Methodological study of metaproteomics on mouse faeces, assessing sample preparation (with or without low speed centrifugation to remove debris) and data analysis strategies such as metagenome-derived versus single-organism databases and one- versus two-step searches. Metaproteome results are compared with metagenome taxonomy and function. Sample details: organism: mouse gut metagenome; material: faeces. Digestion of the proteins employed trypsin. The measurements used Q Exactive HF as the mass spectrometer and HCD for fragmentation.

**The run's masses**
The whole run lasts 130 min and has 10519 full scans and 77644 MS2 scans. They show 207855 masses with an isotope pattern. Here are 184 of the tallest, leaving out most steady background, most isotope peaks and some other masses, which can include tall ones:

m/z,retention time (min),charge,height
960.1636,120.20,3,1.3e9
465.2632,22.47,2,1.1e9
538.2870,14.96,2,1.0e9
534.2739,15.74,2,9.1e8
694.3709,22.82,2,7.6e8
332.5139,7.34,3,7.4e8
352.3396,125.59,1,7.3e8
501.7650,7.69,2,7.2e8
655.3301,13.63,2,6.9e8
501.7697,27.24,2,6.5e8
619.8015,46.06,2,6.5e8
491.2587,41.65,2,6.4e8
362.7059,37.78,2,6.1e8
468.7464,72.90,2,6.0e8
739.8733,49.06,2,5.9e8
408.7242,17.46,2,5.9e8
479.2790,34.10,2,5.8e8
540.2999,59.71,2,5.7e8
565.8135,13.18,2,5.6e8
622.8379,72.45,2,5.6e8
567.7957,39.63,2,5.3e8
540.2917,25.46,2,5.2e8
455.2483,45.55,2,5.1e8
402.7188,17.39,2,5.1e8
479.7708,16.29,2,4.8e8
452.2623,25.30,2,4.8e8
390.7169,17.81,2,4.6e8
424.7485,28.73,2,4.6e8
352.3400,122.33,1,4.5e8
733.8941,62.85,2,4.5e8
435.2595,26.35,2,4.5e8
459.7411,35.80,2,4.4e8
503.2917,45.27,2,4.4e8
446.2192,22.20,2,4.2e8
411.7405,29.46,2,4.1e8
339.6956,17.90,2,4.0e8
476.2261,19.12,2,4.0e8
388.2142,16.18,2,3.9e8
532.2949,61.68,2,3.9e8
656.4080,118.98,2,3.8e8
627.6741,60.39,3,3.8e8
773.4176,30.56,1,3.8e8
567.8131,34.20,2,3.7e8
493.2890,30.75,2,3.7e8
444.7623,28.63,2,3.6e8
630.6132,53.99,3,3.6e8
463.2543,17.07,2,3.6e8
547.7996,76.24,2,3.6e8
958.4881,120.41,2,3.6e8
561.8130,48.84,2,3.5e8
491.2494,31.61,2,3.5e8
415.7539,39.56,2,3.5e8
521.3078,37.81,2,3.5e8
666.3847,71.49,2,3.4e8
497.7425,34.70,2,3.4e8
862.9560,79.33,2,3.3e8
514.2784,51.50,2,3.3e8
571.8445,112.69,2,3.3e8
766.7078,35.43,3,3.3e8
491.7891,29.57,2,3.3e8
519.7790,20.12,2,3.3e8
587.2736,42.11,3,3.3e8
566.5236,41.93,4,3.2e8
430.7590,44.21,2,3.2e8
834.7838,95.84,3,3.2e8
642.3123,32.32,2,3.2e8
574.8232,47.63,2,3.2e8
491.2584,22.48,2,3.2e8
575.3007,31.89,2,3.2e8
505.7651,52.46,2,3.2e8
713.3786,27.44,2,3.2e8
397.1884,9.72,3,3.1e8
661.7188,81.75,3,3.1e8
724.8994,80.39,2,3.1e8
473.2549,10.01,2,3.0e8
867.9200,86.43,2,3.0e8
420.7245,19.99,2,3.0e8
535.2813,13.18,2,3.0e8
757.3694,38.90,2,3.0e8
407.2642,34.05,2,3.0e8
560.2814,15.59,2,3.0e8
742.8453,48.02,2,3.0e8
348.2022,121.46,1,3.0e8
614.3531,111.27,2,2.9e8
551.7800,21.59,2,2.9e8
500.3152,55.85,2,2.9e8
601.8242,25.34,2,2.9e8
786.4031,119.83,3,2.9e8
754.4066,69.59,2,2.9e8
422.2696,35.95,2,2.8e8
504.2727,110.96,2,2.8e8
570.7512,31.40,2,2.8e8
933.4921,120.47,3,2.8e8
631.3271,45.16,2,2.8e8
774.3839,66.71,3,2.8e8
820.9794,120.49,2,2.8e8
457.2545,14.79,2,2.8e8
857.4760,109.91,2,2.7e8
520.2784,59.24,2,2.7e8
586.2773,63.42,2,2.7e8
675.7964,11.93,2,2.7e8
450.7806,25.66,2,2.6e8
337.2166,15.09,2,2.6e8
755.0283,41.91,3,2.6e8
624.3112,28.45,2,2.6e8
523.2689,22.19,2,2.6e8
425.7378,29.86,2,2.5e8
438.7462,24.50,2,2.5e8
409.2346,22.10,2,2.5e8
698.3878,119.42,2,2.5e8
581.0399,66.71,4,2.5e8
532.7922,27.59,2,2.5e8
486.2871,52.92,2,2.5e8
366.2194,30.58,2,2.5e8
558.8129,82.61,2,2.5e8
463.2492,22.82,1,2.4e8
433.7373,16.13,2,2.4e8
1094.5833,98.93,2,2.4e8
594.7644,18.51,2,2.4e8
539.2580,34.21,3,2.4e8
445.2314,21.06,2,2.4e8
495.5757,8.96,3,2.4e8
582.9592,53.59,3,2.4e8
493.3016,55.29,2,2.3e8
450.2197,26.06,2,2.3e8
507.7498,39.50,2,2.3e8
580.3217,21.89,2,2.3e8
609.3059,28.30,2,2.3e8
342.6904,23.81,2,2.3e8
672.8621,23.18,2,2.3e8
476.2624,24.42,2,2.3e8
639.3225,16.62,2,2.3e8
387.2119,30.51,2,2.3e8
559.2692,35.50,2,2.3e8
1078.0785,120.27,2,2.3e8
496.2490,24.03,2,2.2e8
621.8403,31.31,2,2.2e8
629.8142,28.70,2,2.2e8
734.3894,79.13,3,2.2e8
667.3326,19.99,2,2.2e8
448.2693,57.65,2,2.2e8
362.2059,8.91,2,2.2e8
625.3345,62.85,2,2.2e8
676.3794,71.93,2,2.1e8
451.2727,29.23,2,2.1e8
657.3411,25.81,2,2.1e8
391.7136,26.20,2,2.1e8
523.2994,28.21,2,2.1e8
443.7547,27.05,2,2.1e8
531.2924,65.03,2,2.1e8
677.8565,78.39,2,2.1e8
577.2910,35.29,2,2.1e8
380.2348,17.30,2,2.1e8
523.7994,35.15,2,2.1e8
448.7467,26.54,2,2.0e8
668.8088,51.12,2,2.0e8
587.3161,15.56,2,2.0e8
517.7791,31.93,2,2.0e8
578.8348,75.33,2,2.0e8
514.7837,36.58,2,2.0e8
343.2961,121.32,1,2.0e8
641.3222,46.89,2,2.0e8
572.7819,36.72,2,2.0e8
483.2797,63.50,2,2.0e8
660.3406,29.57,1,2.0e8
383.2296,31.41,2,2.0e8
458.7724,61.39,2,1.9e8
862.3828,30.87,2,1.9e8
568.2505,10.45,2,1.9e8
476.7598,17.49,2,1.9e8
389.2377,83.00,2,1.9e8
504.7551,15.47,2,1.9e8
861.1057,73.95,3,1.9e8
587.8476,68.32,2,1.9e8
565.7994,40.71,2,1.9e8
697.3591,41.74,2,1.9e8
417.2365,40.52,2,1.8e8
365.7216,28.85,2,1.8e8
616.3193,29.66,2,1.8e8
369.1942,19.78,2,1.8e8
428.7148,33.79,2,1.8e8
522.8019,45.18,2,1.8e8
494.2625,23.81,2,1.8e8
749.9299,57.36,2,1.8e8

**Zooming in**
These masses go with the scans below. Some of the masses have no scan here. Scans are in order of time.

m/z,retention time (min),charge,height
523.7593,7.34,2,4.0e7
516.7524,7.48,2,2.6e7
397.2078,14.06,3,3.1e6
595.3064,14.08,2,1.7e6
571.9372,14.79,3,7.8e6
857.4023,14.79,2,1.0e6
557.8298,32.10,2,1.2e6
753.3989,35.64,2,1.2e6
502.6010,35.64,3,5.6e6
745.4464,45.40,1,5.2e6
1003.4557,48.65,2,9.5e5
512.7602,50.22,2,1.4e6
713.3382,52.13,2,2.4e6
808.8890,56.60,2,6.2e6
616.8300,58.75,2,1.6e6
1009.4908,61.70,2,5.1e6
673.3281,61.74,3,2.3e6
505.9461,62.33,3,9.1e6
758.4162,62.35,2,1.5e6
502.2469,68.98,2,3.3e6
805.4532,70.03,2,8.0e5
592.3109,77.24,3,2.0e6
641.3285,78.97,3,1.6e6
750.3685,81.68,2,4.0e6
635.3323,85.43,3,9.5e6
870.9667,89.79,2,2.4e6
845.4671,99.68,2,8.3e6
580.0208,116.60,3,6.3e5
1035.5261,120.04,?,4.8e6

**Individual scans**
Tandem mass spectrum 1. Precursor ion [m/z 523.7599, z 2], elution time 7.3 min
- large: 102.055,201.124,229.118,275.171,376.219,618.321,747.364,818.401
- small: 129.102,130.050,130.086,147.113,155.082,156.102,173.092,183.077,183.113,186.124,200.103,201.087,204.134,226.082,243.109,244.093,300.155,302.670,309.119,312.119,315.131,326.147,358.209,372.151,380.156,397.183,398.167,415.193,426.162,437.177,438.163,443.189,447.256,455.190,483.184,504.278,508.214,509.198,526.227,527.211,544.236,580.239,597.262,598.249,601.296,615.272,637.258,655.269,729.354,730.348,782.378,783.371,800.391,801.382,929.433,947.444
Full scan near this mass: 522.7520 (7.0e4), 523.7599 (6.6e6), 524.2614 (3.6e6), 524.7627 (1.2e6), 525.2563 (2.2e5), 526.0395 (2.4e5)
Peak assignments: nothing assigned
Top hit: no reliable match

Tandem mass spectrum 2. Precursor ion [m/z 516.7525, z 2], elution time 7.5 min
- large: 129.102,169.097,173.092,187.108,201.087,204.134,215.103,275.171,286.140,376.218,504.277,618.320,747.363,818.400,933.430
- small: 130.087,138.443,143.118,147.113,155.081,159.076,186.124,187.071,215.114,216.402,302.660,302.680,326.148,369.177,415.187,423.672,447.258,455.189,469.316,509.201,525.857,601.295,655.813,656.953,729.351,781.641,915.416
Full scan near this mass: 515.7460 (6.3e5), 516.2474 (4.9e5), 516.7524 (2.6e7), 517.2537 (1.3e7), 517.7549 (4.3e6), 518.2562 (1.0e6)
Peak assignments:
y_1 +K	147.113
y_2 +G	204.134
y_3 +A	275.171
y_4 +T	376.218
y_5 +A	447.258
y_6 +G	504.277
y_7 +N	618.320
y_8 +E	747.363
y_9 +A	818.400
y_10 +D	933.430
b_2 +VD	215.103
b_3 +A	286.140
y_1-H2O	129.102
y_1-NH3	130.087
y_2-H2O	186.124
y_7-NH3	601.295
y_8-H2O	729.351
y_10-H2O	915.416
a_2	187.108
internal AT-H2O	155.081
internal DA-CO	159.076
internal AT	173.092
internal DA	187.071
internal AE	201.087
Top hit: VDAENGATAGK
Certainty: very high, 99%

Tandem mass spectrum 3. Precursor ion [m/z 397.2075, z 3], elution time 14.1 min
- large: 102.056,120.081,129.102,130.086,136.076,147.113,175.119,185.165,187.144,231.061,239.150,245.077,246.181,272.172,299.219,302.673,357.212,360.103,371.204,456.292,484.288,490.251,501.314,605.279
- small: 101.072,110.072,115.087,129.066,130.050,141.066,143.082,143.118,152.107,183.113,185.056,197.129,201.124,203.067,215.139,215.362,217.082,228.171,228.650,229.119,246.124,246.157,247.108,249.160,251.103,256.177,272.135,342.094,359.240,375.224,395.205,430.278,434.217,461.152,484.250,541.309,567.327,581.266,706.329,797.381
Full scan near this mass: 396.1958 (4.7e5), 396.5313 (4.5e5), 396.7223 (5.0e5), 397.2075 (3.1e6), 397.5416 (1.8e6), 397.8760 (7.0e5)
Peak assignments:
y_1 +K	147.113
y_2 +V	246.181
y_3 +E	375.224
y_4 +D	490.251
y_5 +D	605.279
y_6 +T	706.329
b_2 +VR	256.177
b_3 +D	371.204
b_4 +L	484.288
y_1-H2O	129.102
y_1-NH3	130.086
y_2-H2O	228.171
y_3-H2O	357.212
b_2-NH3	239.150
b_2-NH3++	120.081
b_5-H2O	567.327
b_7-H2O	797.381
a_4	456.292
internal LT-CO	187.144
internal LT-H2O	197.129
internal DL-CO	201.124
internal DD-CO	203.067
internal LT	215.139
internal TD	217.082
internal DL	229.119
internal DD	231.061
internal DE	245.077
internal RD	272.135
internal DDE-H2O	342.094
internal DDE	360.103
internal TDDE	461.152
imm(E)	102.056
Top hit: VRDLTDDEVK
Certainty: very high, 99%

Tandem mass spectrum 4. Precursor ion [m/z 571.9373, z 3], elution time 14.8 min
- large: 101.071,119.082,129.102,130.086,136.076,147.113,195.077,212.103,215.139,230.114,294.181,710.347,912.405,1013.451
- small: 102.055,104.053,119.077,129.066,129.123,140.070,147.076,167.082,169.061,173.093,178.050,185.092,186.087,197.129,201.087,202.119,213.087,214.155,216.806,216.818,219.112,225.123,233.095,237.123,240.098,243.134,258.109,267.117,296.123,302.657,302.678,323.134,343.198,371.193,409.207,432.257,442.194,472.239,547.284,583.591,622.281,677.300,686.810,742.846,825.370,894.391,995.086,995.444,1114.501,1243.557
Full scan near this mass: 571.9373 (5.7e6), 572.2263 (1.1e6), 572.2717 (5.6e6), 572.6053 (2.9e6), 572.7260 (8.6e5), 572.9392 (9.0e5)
Peak assignments:
y_1 +K	147.113
y_3 +RE	432.257
y_4 +D	547.284
y_5 +Y	710.347
y_6 +D	825.370
y_7 +S	912.405
y_8 +T	1013.451
y_9 +T	1114.501
y_12++ +IEQ	742.846
b_2 +TQ	230.114
b_3 +I	343.198
b_4 +E	472.239
y_1-H2O	129.102
y_1-NH3	130.086
y_7-H2O	894.391
y_8-H2O	995.444
y_11-H2O++	677.300
b_2-H2O	212.103
b_2-NH3	213.087
a_2	202.119
internal IE-CO	215.139
internal IE-H2O	225.123
internal EQ-H2O	240.098
internal IE	243.134
internal EQ	258.109
internal QIE	371.193
imm(Q)	101.071
imm(E)	102.055
imm(Y)	136.076
Top hit: TQIEQTTSDYDREK
Certainty: very high, 99%

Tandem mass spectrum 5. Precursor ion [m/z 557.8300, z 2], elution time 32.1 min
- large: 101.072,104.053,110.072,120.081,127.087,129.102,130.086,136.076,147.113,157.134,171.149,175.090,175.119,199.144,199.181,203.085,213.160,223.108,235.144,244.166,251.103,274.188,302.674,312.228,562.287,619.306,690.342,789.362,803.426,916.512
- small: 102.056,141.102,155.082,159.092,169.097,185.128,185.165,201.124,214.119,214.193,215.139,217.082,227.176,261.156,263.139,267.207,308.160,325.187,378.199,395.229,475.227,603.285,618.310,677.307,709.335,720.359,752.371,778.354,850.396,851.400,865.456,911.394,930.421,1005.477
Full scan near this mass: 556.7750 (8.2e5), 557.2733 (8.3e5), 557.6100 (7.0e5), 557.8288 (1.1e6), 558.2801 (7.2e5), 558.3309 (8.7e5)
Peak assignments:
y_1 +K	147.113
y_4 +SSG	378.199
y_6 +PS	562.287
y_7 +G	619.306
y_8 +A	690.342
y_9 +I	803.426
y_10 +L	916.512
b_2 +VV	199.144
b_3 +L	312.228
y_1-H2O	129.102
y_1-NH3	130.086
a_2	171.149
Top hit: VVLIAGPSSSGK
Certainty: very high, 99%

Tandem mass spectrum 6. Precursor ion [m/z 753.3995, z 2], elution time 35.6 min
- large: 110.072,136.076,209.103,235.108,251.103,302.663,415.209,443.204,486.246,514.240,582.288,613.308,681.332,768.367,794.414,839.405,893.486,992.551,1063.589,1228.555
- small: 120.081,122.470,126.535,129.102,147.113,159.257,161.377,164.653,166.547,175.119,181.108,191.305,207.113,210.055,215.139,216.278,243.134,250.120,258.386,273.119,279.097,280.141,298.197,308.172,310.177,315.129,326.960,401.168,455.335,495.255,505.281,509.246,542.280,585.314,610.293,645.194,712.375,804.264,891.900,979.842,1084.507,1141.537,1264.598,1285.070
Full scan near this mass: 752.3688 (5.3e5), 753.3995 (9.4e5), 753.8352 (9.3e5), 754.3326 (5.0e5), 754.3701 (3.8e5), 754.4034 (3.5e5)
Peak assignments:
y_1 +R	175.119
y_5	509.246
y_6 +T	610.293
y_7 +A	681.332
y_8 +L	794.414
y_9 +V	893.486
y_10 +V	992.551
y_11 +A	1063.589
b_2 +YA	235.108
b_4 +AH	443.204
b_5 +A	514.240
b_6 +V	613.308
b_7 +V	712.375
a_2	207.113
a_4	415.209
a_5	486.246
a_6	585.314
internal AH-CO	181.108
internal AH	209.103
internal AAH	280.141
internal HAV	308.172
imm(H)	110.072
imm(Y)	136.076
Top hit: YAAHAVVLATGGYGR
Certainty: very high, 99%

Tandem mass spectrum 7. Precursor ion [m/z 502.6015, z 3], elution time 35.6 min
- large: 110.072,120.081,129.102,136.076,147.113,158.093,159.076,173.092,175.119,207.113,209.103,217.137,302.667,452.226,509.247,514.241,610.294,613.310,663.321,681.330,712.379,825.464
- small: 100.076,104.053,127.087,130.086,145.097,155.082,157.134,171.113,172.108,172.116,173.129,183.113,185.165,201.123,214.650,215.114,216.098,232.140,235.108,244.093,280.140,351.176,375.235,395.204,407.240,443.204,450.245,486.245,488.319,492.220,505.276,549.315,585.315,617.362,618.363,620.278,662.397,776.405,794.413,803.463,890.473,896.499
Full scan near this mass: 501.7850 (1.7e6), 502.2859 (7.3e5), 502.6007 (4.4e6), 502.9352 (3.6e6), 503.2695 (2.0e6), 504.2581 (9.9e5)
The same neutral mass as scan 6, in a different charge state and at about the same time. The peaks in common include that scan's b_5, b_6, b_7, y_1, y_5, y_6, y_7 and y_8.
Peak assignments:
y_1 +R	175.119
y_2 +G	232.140
y_3 +Y	395.204
y_4 +G	452.226
y_5 +G	509.247
y_6 +T	610.294
y_7 +A	681.330
y_8 +L	794.413
b_2 +YA	235.108
b_4 +AH	443.204
b_5 +A	514.241
b_6 +V	613.310
b_7 +V	712.379
b_8 +L	825.464
b_9 +A	896.499
y_1-NH3	158.093
y_2-NH3	215.114
y_5-NH3	492.220
y_7-H2O	663.321
y_8-H2O	776.405
a_2	207.113
a_5	486.245
a_6	585.315
internal AT-CO	145.097
internal AT-H2O	155.082
internal TG	159.076
internal AV	171.113
internal AT	173.092
internal AH	209.103
internal TGG	216.098
internal AAH	280.140
internal AAHA	351.176
internal HAVV	407.240
imm(H)	110.072
imm(Y)	136.076
Top hit: YAAHAVVLATGGYGR
Certainty: very high, 99%

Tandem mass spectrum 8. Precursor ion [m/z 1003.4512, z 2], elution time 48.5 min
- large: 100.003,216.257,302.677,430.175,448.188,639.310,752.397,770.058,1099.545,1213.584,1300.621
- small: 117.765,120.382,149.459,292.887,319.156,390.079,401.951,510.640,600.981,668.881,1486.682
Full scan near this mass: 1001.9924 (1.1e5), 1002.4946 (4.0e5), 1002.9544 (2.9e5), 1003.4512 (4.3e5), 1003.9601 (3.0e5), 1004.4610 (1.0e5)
Peak assignments:
y_5	639.310
y_6 +L	752.397
y_9 +PSY	1099.545
y_10 +N	1213.584
y_11 +S	1300.621
y_13 +DA	1486.682
b_4	448.188
b_4-H2O	430.175
Top hit: MTNTADASNPSYLYAETR isolated at M+1
Certainty: high, 90%

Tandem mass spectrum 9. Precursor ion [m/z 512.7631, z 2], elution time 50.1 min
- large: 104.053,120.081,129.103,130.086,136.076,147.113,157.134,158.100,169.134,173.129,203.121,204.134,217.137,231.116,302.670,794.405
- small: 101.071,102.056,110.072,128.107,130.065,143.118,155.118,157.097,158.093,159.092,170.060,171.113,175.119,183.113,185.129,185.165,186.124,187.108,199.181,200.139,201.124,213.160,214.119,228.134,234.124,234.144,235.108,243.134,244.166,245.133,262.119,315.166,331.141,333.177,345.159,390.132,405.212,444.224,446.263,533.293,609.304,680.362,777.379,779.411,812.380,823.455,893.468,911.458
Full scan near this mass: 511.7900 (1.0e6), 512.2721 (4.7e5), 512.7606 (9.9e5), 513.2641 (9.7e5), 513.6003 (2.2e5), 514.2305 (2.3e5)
Peak assignments:
y_1 +K	147.113
y_2 +G	204.134
y_3 +E	333.177
y_4 +L	446.263
y_5 +S	533.293
y_6 +F	680.362
y_7 +N	794.405
y_8 +V	893.468
b_2 +MV	231.116
b_3 +N	345.159
y_1-H2O	129.103
y_1-NH3	130.086
y_2-H2O	186.124
y_2-NH3	187.108
y_3-H2O	315.166
y_7-NH3	777.379
a_2	203.121
internal SL-CO	173.129
internal SL-H2O	183.113
internal SL	201.124
internal VN	214.119
internal NF-CO	234.124
internal FS	235.108
internal LE	243.134
internal NF	262.119
imm(E)	102.056
imm(M)	104.053
imm(F)	120.081
Top hit: MVNFSLEGK
Certainty: very high, 99%

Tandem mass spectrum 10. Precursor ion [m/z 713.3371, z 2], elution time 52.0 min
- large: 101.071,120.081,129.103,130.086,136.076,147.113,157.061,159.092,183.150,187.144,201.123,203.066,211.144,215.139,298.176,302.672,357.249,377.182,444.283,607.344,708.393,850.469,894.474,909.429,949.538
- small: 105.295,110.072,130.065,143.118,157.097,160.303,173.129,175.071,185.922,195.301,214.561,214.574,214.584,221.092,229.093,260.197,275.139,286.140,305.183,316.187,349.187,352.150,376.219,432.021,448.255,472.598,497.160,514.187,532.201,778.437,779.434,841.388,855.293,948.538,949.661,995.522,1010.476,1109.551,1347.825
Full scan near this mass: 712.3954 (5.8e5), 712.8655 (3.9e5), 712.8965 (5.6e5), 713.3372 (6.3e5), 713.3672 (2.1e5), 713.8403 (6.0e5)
Peak assignments:
y_1 +K	147.113
y_2 +I	260.197
y_3 +P	357.249
y_4 +S	444.283
y_5 +Y	607.344
y_6 +T	708.393
y_7 +W	894.474
y_8 +T	995.522
b_2 +SD	203.066
b_5 +NNT	532.201
y_1-H2O	129.103
y_1-NH3	130.086
b_5-H2O	514.187
a_2	175.071
internal SPI	298.176
internal TYS	352.150
imm(Y)	136.076
imm(W)	159.092
Top hit: SDNNTWTYSPIK
Certainty: very high, 99%

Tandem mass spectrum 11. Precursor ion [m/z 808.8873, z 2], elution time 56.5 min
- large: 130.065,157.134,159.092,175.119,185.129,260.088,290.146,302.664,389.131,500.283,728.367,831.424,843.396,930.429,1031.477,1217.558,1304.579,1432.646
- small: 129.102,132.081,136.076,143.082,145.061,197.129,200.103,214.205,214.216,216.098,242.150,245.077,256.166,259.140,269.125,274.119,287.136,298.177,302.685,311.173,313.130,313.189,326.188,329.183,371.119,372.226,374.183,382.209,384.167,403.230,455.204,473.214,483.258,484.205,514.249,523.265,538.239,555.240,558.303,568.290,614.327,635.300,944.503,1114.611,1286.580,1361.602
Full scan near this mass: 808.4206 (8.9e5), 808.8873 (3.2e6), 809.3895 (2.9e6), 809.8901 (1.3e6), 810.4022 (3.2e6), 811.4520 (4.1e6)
Peak assignments:
y_1 +R	175.119
y_2 +D	290.146
y_3 +L	403.230
y_4 +P	500.283
y_5 +N	614.327
y_6 +N	728.367
y_7 +D	843.396
y_8 +S	930.429
y_9 +T	1031.477
y_10 +W	1217.558
y_11 +S	1304.579
y_12 +G	1361.602
y_13 +A	1432.646
b_2 +IA	185.129
b_3 +A	256.166
b_4 +G	313.189
y_4-NH3	483.258
y_11-H2O	1286.580
b_5-H2O	382.209
b_6-H2O	568.290
a_2	157.134
internal AA	143.082
internal GS	145.061
internal AAG	200.103
internal AGS	216.098
internal SW	274.119
internal AAGS	287.136
imm(W)	159.092
Top hit: IAAGSWTSDNNPLDR
Certainty: very high, 99%

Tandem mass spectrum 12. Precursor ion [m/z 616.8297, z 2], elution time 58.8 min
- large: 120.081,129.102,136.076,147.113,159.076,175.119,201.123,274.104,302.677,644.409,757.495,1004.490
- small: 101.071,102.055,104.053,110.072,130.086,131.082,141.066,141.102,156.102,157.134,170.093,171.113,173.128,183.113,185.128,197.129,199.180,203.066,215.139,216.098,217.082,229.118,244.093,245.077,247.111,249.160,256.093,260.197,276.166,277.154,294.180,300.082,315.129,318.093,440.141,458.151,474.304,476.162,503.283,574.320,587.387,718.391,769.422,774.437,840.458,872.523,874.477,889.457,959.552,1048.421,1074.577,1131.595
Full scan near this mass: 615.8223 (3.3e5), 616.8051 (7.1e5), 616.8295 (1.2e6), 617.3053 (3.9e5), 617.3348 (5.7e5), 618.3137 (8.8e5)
Peak assignments:
y_1 +R	175.119
y_4 +SIV	474.304
y_5 +L	587.387
y_6 +G	644.409
y_7 +L	757.495
y_8 +D	872.523
y_9 +S	959.552
y_10 +D	1074.577
y_11 +G	1131.595
b_2 +TG	159.076
b_3 +D	274.104
b_5 +SD	476.162
b_2-H2O	141.066
b_3-H2O	256.093
b_5-H2O	458.151
a_2	131.082
internal DSD-H2O	300.082
internal DSD	318.093
Top hit: TGDSDLGLSIVR
Certainty: very high, 99%

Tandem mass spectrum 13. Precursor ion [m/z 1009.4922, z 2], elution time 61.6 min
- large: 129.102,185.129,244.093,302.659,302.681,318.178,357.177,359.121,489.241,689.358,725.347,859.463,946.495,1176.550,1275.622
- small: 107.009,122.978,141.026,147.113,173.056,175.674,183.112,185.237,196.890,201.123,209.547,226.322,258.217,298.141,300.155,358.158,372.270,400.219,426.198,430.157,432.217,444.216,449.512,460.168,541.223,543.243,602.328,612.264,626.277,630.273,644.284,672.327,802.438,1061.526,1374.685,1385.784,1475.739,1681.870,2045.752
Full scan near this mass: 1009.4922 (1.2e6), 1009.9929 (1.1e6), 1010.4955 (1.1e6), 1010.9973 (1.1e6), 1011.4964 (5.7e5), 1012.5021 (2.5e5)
Peak assignments:
y_1 +K	147.113
y_3 +GN	318.178
y_4 +N	432.217
y_5 +G	489.241
y_6 +L	602.328
y_7 +S	689.358
y_8 +I	802.438
y_9 +G	859.463
y_10 +S	946.495
y_11 +D	1061.526
y_12 +D	1176.550
y_13 +V	1275.622
y_14 +V	1374.685
y_15 +T	1475.739
b_2 +LA	185.129
b_3 +D	300.155
b_4 +G	357.177
b_6 +AD	543.243
b_7 +T	644.284
y_1-H2O	129.102
y_7-NH3	672.327
b_7-H2O	626.277
b_8-H2O	725.347
internal DG	173.056
internal TV-H2O	183.112
internal TV	201.123
internal ADG	244.093
internal DGAD	359.121
Top hit: LADGADTVVDDSGISLGNGNK
Certainty: very high, 99%

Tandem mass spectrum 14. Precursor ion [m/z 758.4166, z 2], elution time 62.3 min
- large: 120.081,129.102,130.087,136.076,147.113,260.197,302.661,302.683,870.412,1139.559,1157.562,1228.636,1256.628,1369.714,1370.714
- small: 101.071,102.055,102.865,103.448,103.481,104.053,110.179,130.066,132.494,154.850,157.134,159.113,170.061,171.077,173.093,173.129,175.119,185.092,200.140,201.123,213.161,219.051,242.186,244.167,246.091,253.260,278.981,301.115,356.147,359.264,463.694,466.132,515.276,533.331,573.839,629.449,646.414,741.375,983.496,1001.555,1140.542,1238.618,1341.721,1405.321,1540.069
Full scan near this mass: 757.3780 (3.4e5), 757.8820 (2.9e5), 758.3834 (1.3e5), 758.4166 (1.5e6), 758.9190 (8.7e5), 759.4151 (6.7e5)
Peak assignments:
y_1 +K	147.113
y_2 +I	260.197
y_3 +V	359.264
y_5 +SS	533.331
y_6 +I	646.414
y_9 +PEE	1001.555
b_2 +MN	246.091
b_4 +LR	515.276
b_6 +PE	741.375
b_7 +E	870.412
b_8 +I	983.496
b_10 +SS	1157.562
b_11 +V	1256.628
b_12 +I	1369.714
y_1-H2O	129.102
y_1-NH3	130.087
y_2-H2O	242.186
b_10-H2O	1139.559
b_10-NH3	1140.542
b_11-H2O	1238.618
a_11	1228.636
a_12	1341.721
internal IS-CO	173.129
internal IS	201.123
internal VI	213.161
internal PEE	356.147
imm(E)	102.055
imm(M)	104.053
b_12 isotope	1370.714
Top hit: MNLRPEEISSVIK
Certainty: very high, 99%

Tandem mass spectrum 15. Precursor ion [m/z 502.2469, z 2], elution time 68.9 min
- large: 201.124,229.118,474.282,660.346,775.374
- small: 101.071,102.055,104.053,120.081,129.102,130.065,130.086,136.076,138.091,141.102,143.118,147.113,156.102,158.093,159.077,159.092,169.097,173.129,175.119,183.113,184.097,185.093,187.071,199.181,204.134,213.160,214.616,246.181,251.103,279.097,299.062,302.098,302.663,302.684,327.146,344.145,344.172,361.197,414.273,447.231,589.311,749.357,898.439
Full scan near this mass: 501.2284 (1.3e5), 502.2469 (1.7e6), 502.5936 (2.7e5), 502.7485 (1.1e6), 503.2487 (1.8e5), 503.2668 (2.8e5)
Peak assignments:
y_1 +R	175.119
y_2 +W	361.197
y_3 +L	474.282
y_4 +D	589.311
y_5 +A	660.346
y_6 +D	775.374
b_2 +DL	229.118
b_3 +D	344.145
y_1-NH3	158.093
y_2-NH3	344.172
a_2	201.124
internal DA-CO	159.077
internal DA	187.071
internal DAD	302.098
imm(W)	159.092
Top hit: DLDADLWR
Certainty: high, 95%

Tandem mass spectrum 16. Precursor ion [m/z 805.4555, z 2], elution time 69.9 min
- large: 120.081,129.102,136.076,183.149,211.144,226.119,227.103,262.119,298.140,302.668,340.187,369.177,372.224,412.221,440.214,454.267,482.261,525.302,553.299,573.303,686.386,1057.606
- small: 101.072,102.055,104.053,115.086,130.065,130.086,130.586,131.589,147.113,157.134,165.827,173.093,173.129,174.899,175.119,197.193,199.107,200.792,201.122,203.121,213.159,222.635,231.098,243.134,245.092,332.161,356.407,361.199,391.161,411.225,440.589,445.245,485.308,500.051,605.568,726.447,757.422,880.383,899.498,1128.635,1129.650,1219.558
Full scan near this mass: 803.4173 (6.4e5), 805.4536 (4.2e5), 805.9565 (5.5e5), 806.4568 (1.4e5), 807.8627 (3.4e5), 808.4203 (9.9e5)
Peak assignments:
y_1 +K	147.113
y_3 +PQ	372.224
y_4 +I	485.308
y_6 +IQ	726.447
y_9 +PYA	1057.606
y_10 +A	1128.635
b_2 +LP	211.144
b_3 +E	340.187
b_4 +A	411.225
b_5 +A	482.261
b_6 +A	553.299
y_1-H2O	129.102
y_1-NH3	130.086
a_2	183.149
a_5	454.267
a_6	525.302
internal PEA	298.140
internal APY	332.161
internal PEAA	369.177
internal PEAAA	440.214
internal PYAI	445.245
internal PYAIQ	573.303
internal PYAIQI	686.386
imm(Q)	101.072
imm(E)	102.055
imm(Y)	136.076
Top hit: LPEAAAPYAIQIPQK
Certainty: very high, 98%

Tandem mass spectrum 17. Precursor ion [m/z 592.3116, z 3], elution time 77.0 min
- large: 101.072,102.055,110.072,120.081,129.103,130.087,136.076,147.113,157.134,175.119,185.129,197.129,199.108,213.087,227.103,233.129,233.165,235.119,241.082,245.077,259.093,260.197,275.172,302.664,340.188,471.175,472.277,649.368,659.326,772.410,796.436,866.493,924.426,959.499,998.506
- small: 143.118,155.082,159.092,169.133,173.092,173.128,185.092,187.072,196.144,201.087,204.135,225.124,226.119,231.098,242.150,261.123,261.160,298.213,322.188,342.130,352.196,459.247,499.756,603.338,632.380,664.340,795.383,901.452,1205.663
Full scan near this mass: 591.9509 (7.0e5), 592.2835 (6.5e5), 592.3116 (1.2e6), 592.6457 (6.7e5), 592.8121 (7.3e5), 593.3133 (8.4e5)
Peak assignments:
y_1 +K	147.113
y_6	632.380
y_8 +PH	866.493
y_11 +PEL	1205.663
y_11++	603.338
b_2 +VP	197.129
y_1-H2O	129.103
y_1-NH3	130.087
a_2	169.133
imm(E)	102.055
imm(H)	110.072
Top hit: VPDEEPELPHALLGMK
Certainty: high, 90%

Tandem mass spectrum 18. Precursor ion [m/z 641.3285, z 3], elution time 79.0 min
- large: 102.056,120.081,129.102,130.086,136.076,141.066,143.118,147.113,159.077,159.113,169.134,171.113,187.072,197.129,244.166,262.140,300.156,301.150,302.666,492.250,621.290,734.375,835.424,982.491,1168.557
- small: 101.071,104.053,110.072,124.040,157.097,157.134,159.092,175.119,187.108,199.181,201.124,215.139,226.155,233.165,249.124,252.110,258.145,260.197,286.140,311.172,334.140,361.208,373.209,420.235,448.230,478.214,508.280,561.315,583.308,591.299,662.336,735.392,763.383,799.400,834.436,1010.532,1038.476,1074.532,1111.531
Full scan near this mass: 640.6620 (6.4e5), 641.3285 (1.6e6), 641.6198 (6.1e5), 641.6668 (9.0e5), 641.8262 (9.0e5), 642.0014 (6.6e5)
Peak assignments:
y_1 +K	147.113
y_2 +L	260.197
y_4 +TM[+15.9949]	508.280
y_6 +QY	799.400
y_8 +FQ	1074.532
b_2 +GE	187.072
b_3 +V	286.140
y_1-H2O	129.102
y_1-NH3	130.086
y_8-CH4SO	1010.532
a_2	159.077
a_3	258.145
internal PVN	311.172
internal PVNH	448.230
internal PVNHL	561.315
imm(Q)	101.071
imm(E)	102.056
imm(M)	104.053
imm(H)	110.072
imm(F)	120.081
imm(Y)	136.076
Top hit: GEVPVNHLFQQYTM[+15.9949]LK isolated at M+2
Certainty: low, 45%
Other contenders: GEVPVN[+0.9840]HLFQQYTM[+15.9949]LK isolated at M+1 [very low, 30%]
Either deamidation, or the instrument picked a heavier isotope.

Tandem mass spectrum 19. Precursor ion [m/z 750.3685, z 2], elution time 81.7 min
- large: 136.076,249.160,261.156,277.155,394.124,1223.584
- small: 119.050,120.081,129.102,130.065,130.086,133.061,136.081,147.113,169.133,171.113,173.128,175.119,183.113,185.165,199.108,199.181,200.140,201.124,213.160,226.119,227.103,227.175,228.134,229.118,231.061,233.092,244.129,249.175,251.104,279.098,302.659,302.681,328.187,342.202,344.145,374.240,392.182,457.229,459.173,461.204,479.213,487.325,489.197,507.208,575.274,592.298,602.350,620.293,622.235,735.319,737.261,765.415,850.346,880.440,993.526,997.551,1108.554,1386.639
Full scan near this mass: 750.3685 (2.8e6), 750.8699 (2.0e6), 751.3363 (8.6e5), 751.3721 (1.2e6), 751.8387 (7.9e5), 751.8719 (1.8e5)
Peak assignments:
y_1 +K	147.113
y_2 +N	261.156
y_3 +L	374.240
y_4 +L	487.325
y_5 +D	602.350
y_6 +Y	765.415
y_7 +D	880.440
y_8 +I	993.526
y_9 +D	1108.554
y_10 +D	1223.584
y_11 +Y	1386.639
b_2 +LY	277.155
b_3 +D	392.182
b_4 +D	507.208
b_5 +I	620.293
b_6 +D	735.319
y_1-H2O	129.102
y_1-NH3	130.086
y_2-NH3	244.129
b_4-H2O	489.197
a_2	249.160
a_4	479.213
a_5	592.298
internal LL-CO	199.181
internal LN-CO	200.140
internal DI-CO	201.124
internal LL	227.175
internal LN	228.134
internal DI	229.118
internal DD	231.061
internal YD-CO	251.104
internal YD	279.098
internal DLL	342.202
internal DDI	344.145
internal YDD	394.124
internal DDID	459.173
imm(Y)	136.076
Top hit: LYDDIDYDLLNK
Certainty: very high, 99%

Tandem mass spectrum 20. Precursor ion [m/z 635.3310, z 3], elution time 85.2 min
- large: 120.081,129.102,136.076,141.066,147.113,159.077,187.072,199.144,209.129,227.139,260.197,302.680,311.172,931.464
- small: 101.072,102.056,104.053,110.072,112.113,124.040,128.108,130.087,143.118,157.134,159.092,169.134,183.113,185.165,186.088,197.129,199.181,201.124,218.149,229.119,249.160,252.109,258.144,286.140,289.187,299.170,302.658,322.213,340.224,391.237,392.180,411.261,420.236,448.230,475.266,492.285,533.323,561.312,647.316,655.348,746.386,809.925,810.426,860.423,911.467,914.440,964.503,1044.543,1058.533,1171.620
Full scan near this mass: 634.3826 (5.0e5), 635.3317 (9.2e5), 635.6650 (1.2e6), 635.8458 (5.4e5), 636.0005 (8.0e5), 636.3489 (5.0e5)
Peak assignments:
y_1 +K	147.113
y_2 +L	260.197
y_3 +M	391.237
y_4 +T	492.285
y_5 +Y	655.348
y_7 +QQ	911.467
y_8 +F	1058.533
y_9 +L	1171.620
y_13++	809.925
b_2 +GE	187.072
b_3 +V	286.140
y_1-H2O	129.102
y_1-NH3	130.087
a_2	159.077
a_3	258.144
internal VP-CO	169.134
internal VP	197.129
internal EV-CO	201.124
internal EV	229.119
internal NH	252.109
internal PVN	311.172
internal PVNH	448.230
internal PVNHL	561.312
imm(Q)	101.072
imm(E)	102.056
imm(M)	104.053
imm(H)	110.072
imm(F)	120.081
imm(Y)	136.076
y_13++ isotope	810.426
Top hit: GEVPVNHLFQQYTMLK
Certainty: very high, 99%

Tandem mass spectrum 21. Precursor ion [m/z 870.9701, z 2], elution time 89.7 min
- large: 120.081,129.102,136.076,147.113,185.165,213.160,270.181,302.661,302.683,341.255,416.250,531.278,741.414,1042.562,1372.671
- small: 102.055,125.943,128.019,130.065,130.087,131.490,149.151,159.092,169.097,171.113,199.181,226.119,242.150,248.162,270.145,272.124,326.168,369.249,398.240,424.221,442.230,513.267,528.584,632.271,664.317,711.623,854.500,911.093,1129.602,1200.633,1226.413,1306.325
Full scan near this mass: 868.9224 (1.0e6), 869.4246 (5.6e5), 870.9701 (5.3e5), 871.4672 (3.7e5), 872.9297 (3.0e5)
Peak assignments:
y_1 +K	147.113
y_2 +T	248.162
y_4 +PA	416.250
y_5 +D	531.278
y_7 +PI	741.414
y_8 +L	854.500
y_10 +GM	1042.562
y_11 +S	1129.602
y_12 +A	1200.633
y_14 +GD	1372.671
b_2 +VL	213.160
b_3 +G	270.181
b_4 +V	369.249
y_1-H2O	129.102
y_1-NH3	130.087
y_4-H2O	398.240
y_5-H2O	513.267
a_2	185.165
a_4	341.255
internal PA	169.097
internal LG	171.113
internal PAT	270.145
internal VGD	272.124
Top hit: VLGVGDASGMLPIDPATK
Certainty: very high, 99%

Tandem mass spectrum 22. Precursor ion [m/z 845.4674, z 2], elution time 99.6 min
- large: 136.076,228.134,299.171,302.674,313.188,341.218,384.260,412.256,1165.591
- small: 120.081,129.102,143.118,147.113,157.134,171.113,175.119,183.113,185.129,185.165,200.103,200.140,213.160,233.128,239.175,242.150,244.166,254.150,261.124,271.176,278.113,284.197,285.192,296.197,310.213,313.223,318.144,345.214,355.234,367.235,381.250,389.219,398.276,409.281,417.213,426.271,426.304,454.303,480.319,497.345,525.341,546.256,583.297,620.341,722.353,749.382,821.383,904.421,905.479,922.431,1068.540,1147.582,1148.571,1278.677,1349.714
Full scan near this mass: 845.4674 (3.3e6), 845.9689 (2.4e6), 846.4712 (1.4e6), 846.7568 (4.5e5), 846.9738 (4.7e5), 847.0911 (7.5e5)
Peak assignments:
y_1 +K	147.113
y_2 +P	244.166
y_3 +T	345.214
y_6 +GFA	620.341
y_7 +E	749.382
y_9 +GV	905.479
y_10 +Y	1068.540
y_11 +P	1165.591
y_11++	583.297
y_12 +L	1278.677
y_13 +A	1349.714
b_3 +GAV	228.134
b_4 +I	341.218
b_5 +A	412.256
b_6 +L	525.341
y_1-H2O	129.102
y_11-H2O	1147.582
y_11-NH3	1148.571
a_3	200.140
a_4	313.223
a_5	384.260
a_6	497.345
internal AV-CO	143.118
internal IA-CO	157.134
internal AV	171.113
internal IA	185.129
internal VI-CO	185.165
internal VI	213.160
internal PY-CO	233.128
internal PY	261.124
internal AVI	284.197
internal PYG	318.144
internal AVIA	355.234
internal PYGV	417.213
internal PYGVE	546.256
imm(F)	120.081
imm(Y)	136.076
Top hit: GAVIALPYGVEGFATPK
Certainty: very high, 99%

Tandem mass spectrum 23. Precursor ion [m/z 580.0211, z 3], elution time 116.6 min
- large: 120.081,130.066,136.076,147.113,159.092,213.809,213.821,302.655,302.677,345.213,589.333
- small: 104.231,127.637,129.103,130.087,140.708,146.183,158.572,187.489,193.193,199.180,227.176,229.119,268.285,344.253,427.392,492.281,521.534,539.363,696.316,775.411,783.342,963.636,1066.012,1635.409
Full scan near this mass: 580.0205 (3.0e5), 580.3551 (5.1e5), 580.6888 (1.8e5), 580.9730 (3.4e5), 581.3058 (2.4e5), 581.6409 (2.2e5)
Peak assignments:
y_1 +K	147.113
y_3 +PT	345.213
y_4 +F	492.281
y_5 +P	589.333
y_6 +W	775.411
b_5	539.363
b_9	963.636
y_1-NH3	130.087
a_2	129.103
internal IL-CO	199.180
internal IL	227.176
imm(F)	120.081
imm(W)	159.092
Top hit: VGILRPITLWPFPTK
Certainty: high, 90%

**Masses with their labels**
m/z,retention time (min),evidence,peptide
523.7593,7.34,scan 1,no label
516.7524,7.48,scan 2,VDAENGATAGK
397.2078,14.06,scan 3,VRDLTDDEVK
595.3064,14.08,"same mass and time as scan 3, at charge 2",VRDLTDDEVK
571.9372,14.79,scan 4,TQIEQTTSDYDREK
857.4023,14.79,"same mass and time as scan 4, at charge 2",TQIEQTTSDYDREK
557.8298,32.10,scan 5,VVLIAGPSSSGK
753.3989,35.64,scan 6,YAAHAVVLATGGYGR
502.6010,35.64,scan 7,YAAHAVVLATGGYGR
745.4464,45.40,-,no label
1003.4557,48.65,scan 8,MTNTADASNPSYLYAETR isolated at M+1
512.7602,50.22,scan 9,MVNFSLEGK
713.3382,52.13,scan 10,SDNNTWTYSPIK
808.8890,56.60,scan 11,IAAGSWTSDNNPLDR
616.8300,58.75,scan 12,TGDSDLGLSIVR
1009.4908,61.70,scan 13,LADGADTVVDDSGISLGNGNK
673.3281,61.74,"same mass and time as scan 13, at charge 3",LADGADTVVDDSGISLGNGNK
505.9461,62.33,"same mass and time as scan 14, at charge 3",MNLRPEEISSVIK
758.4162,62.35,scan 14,MNLRPEEISSVIK
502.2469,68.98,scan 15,DLDADLWR
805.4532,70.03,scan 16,LPEAAAPYAIQIPQK
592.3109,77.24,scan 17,VPDEEPELPHALLGMK
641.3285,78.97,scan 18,GEVPVNHLFQQYTM[+15.9949]LK isolated at M+2 (only a guess)
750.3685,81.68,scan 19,LYDDIDYDLLNK
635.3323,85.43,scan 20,GEVPVNHLFQQYTMLK
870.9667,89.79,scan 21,VLGVGDASGMLPIDPATK
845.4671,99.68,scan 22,GAVIALPYGVEGFATPK
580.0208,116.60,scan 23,VGILRPITLWPFPTK
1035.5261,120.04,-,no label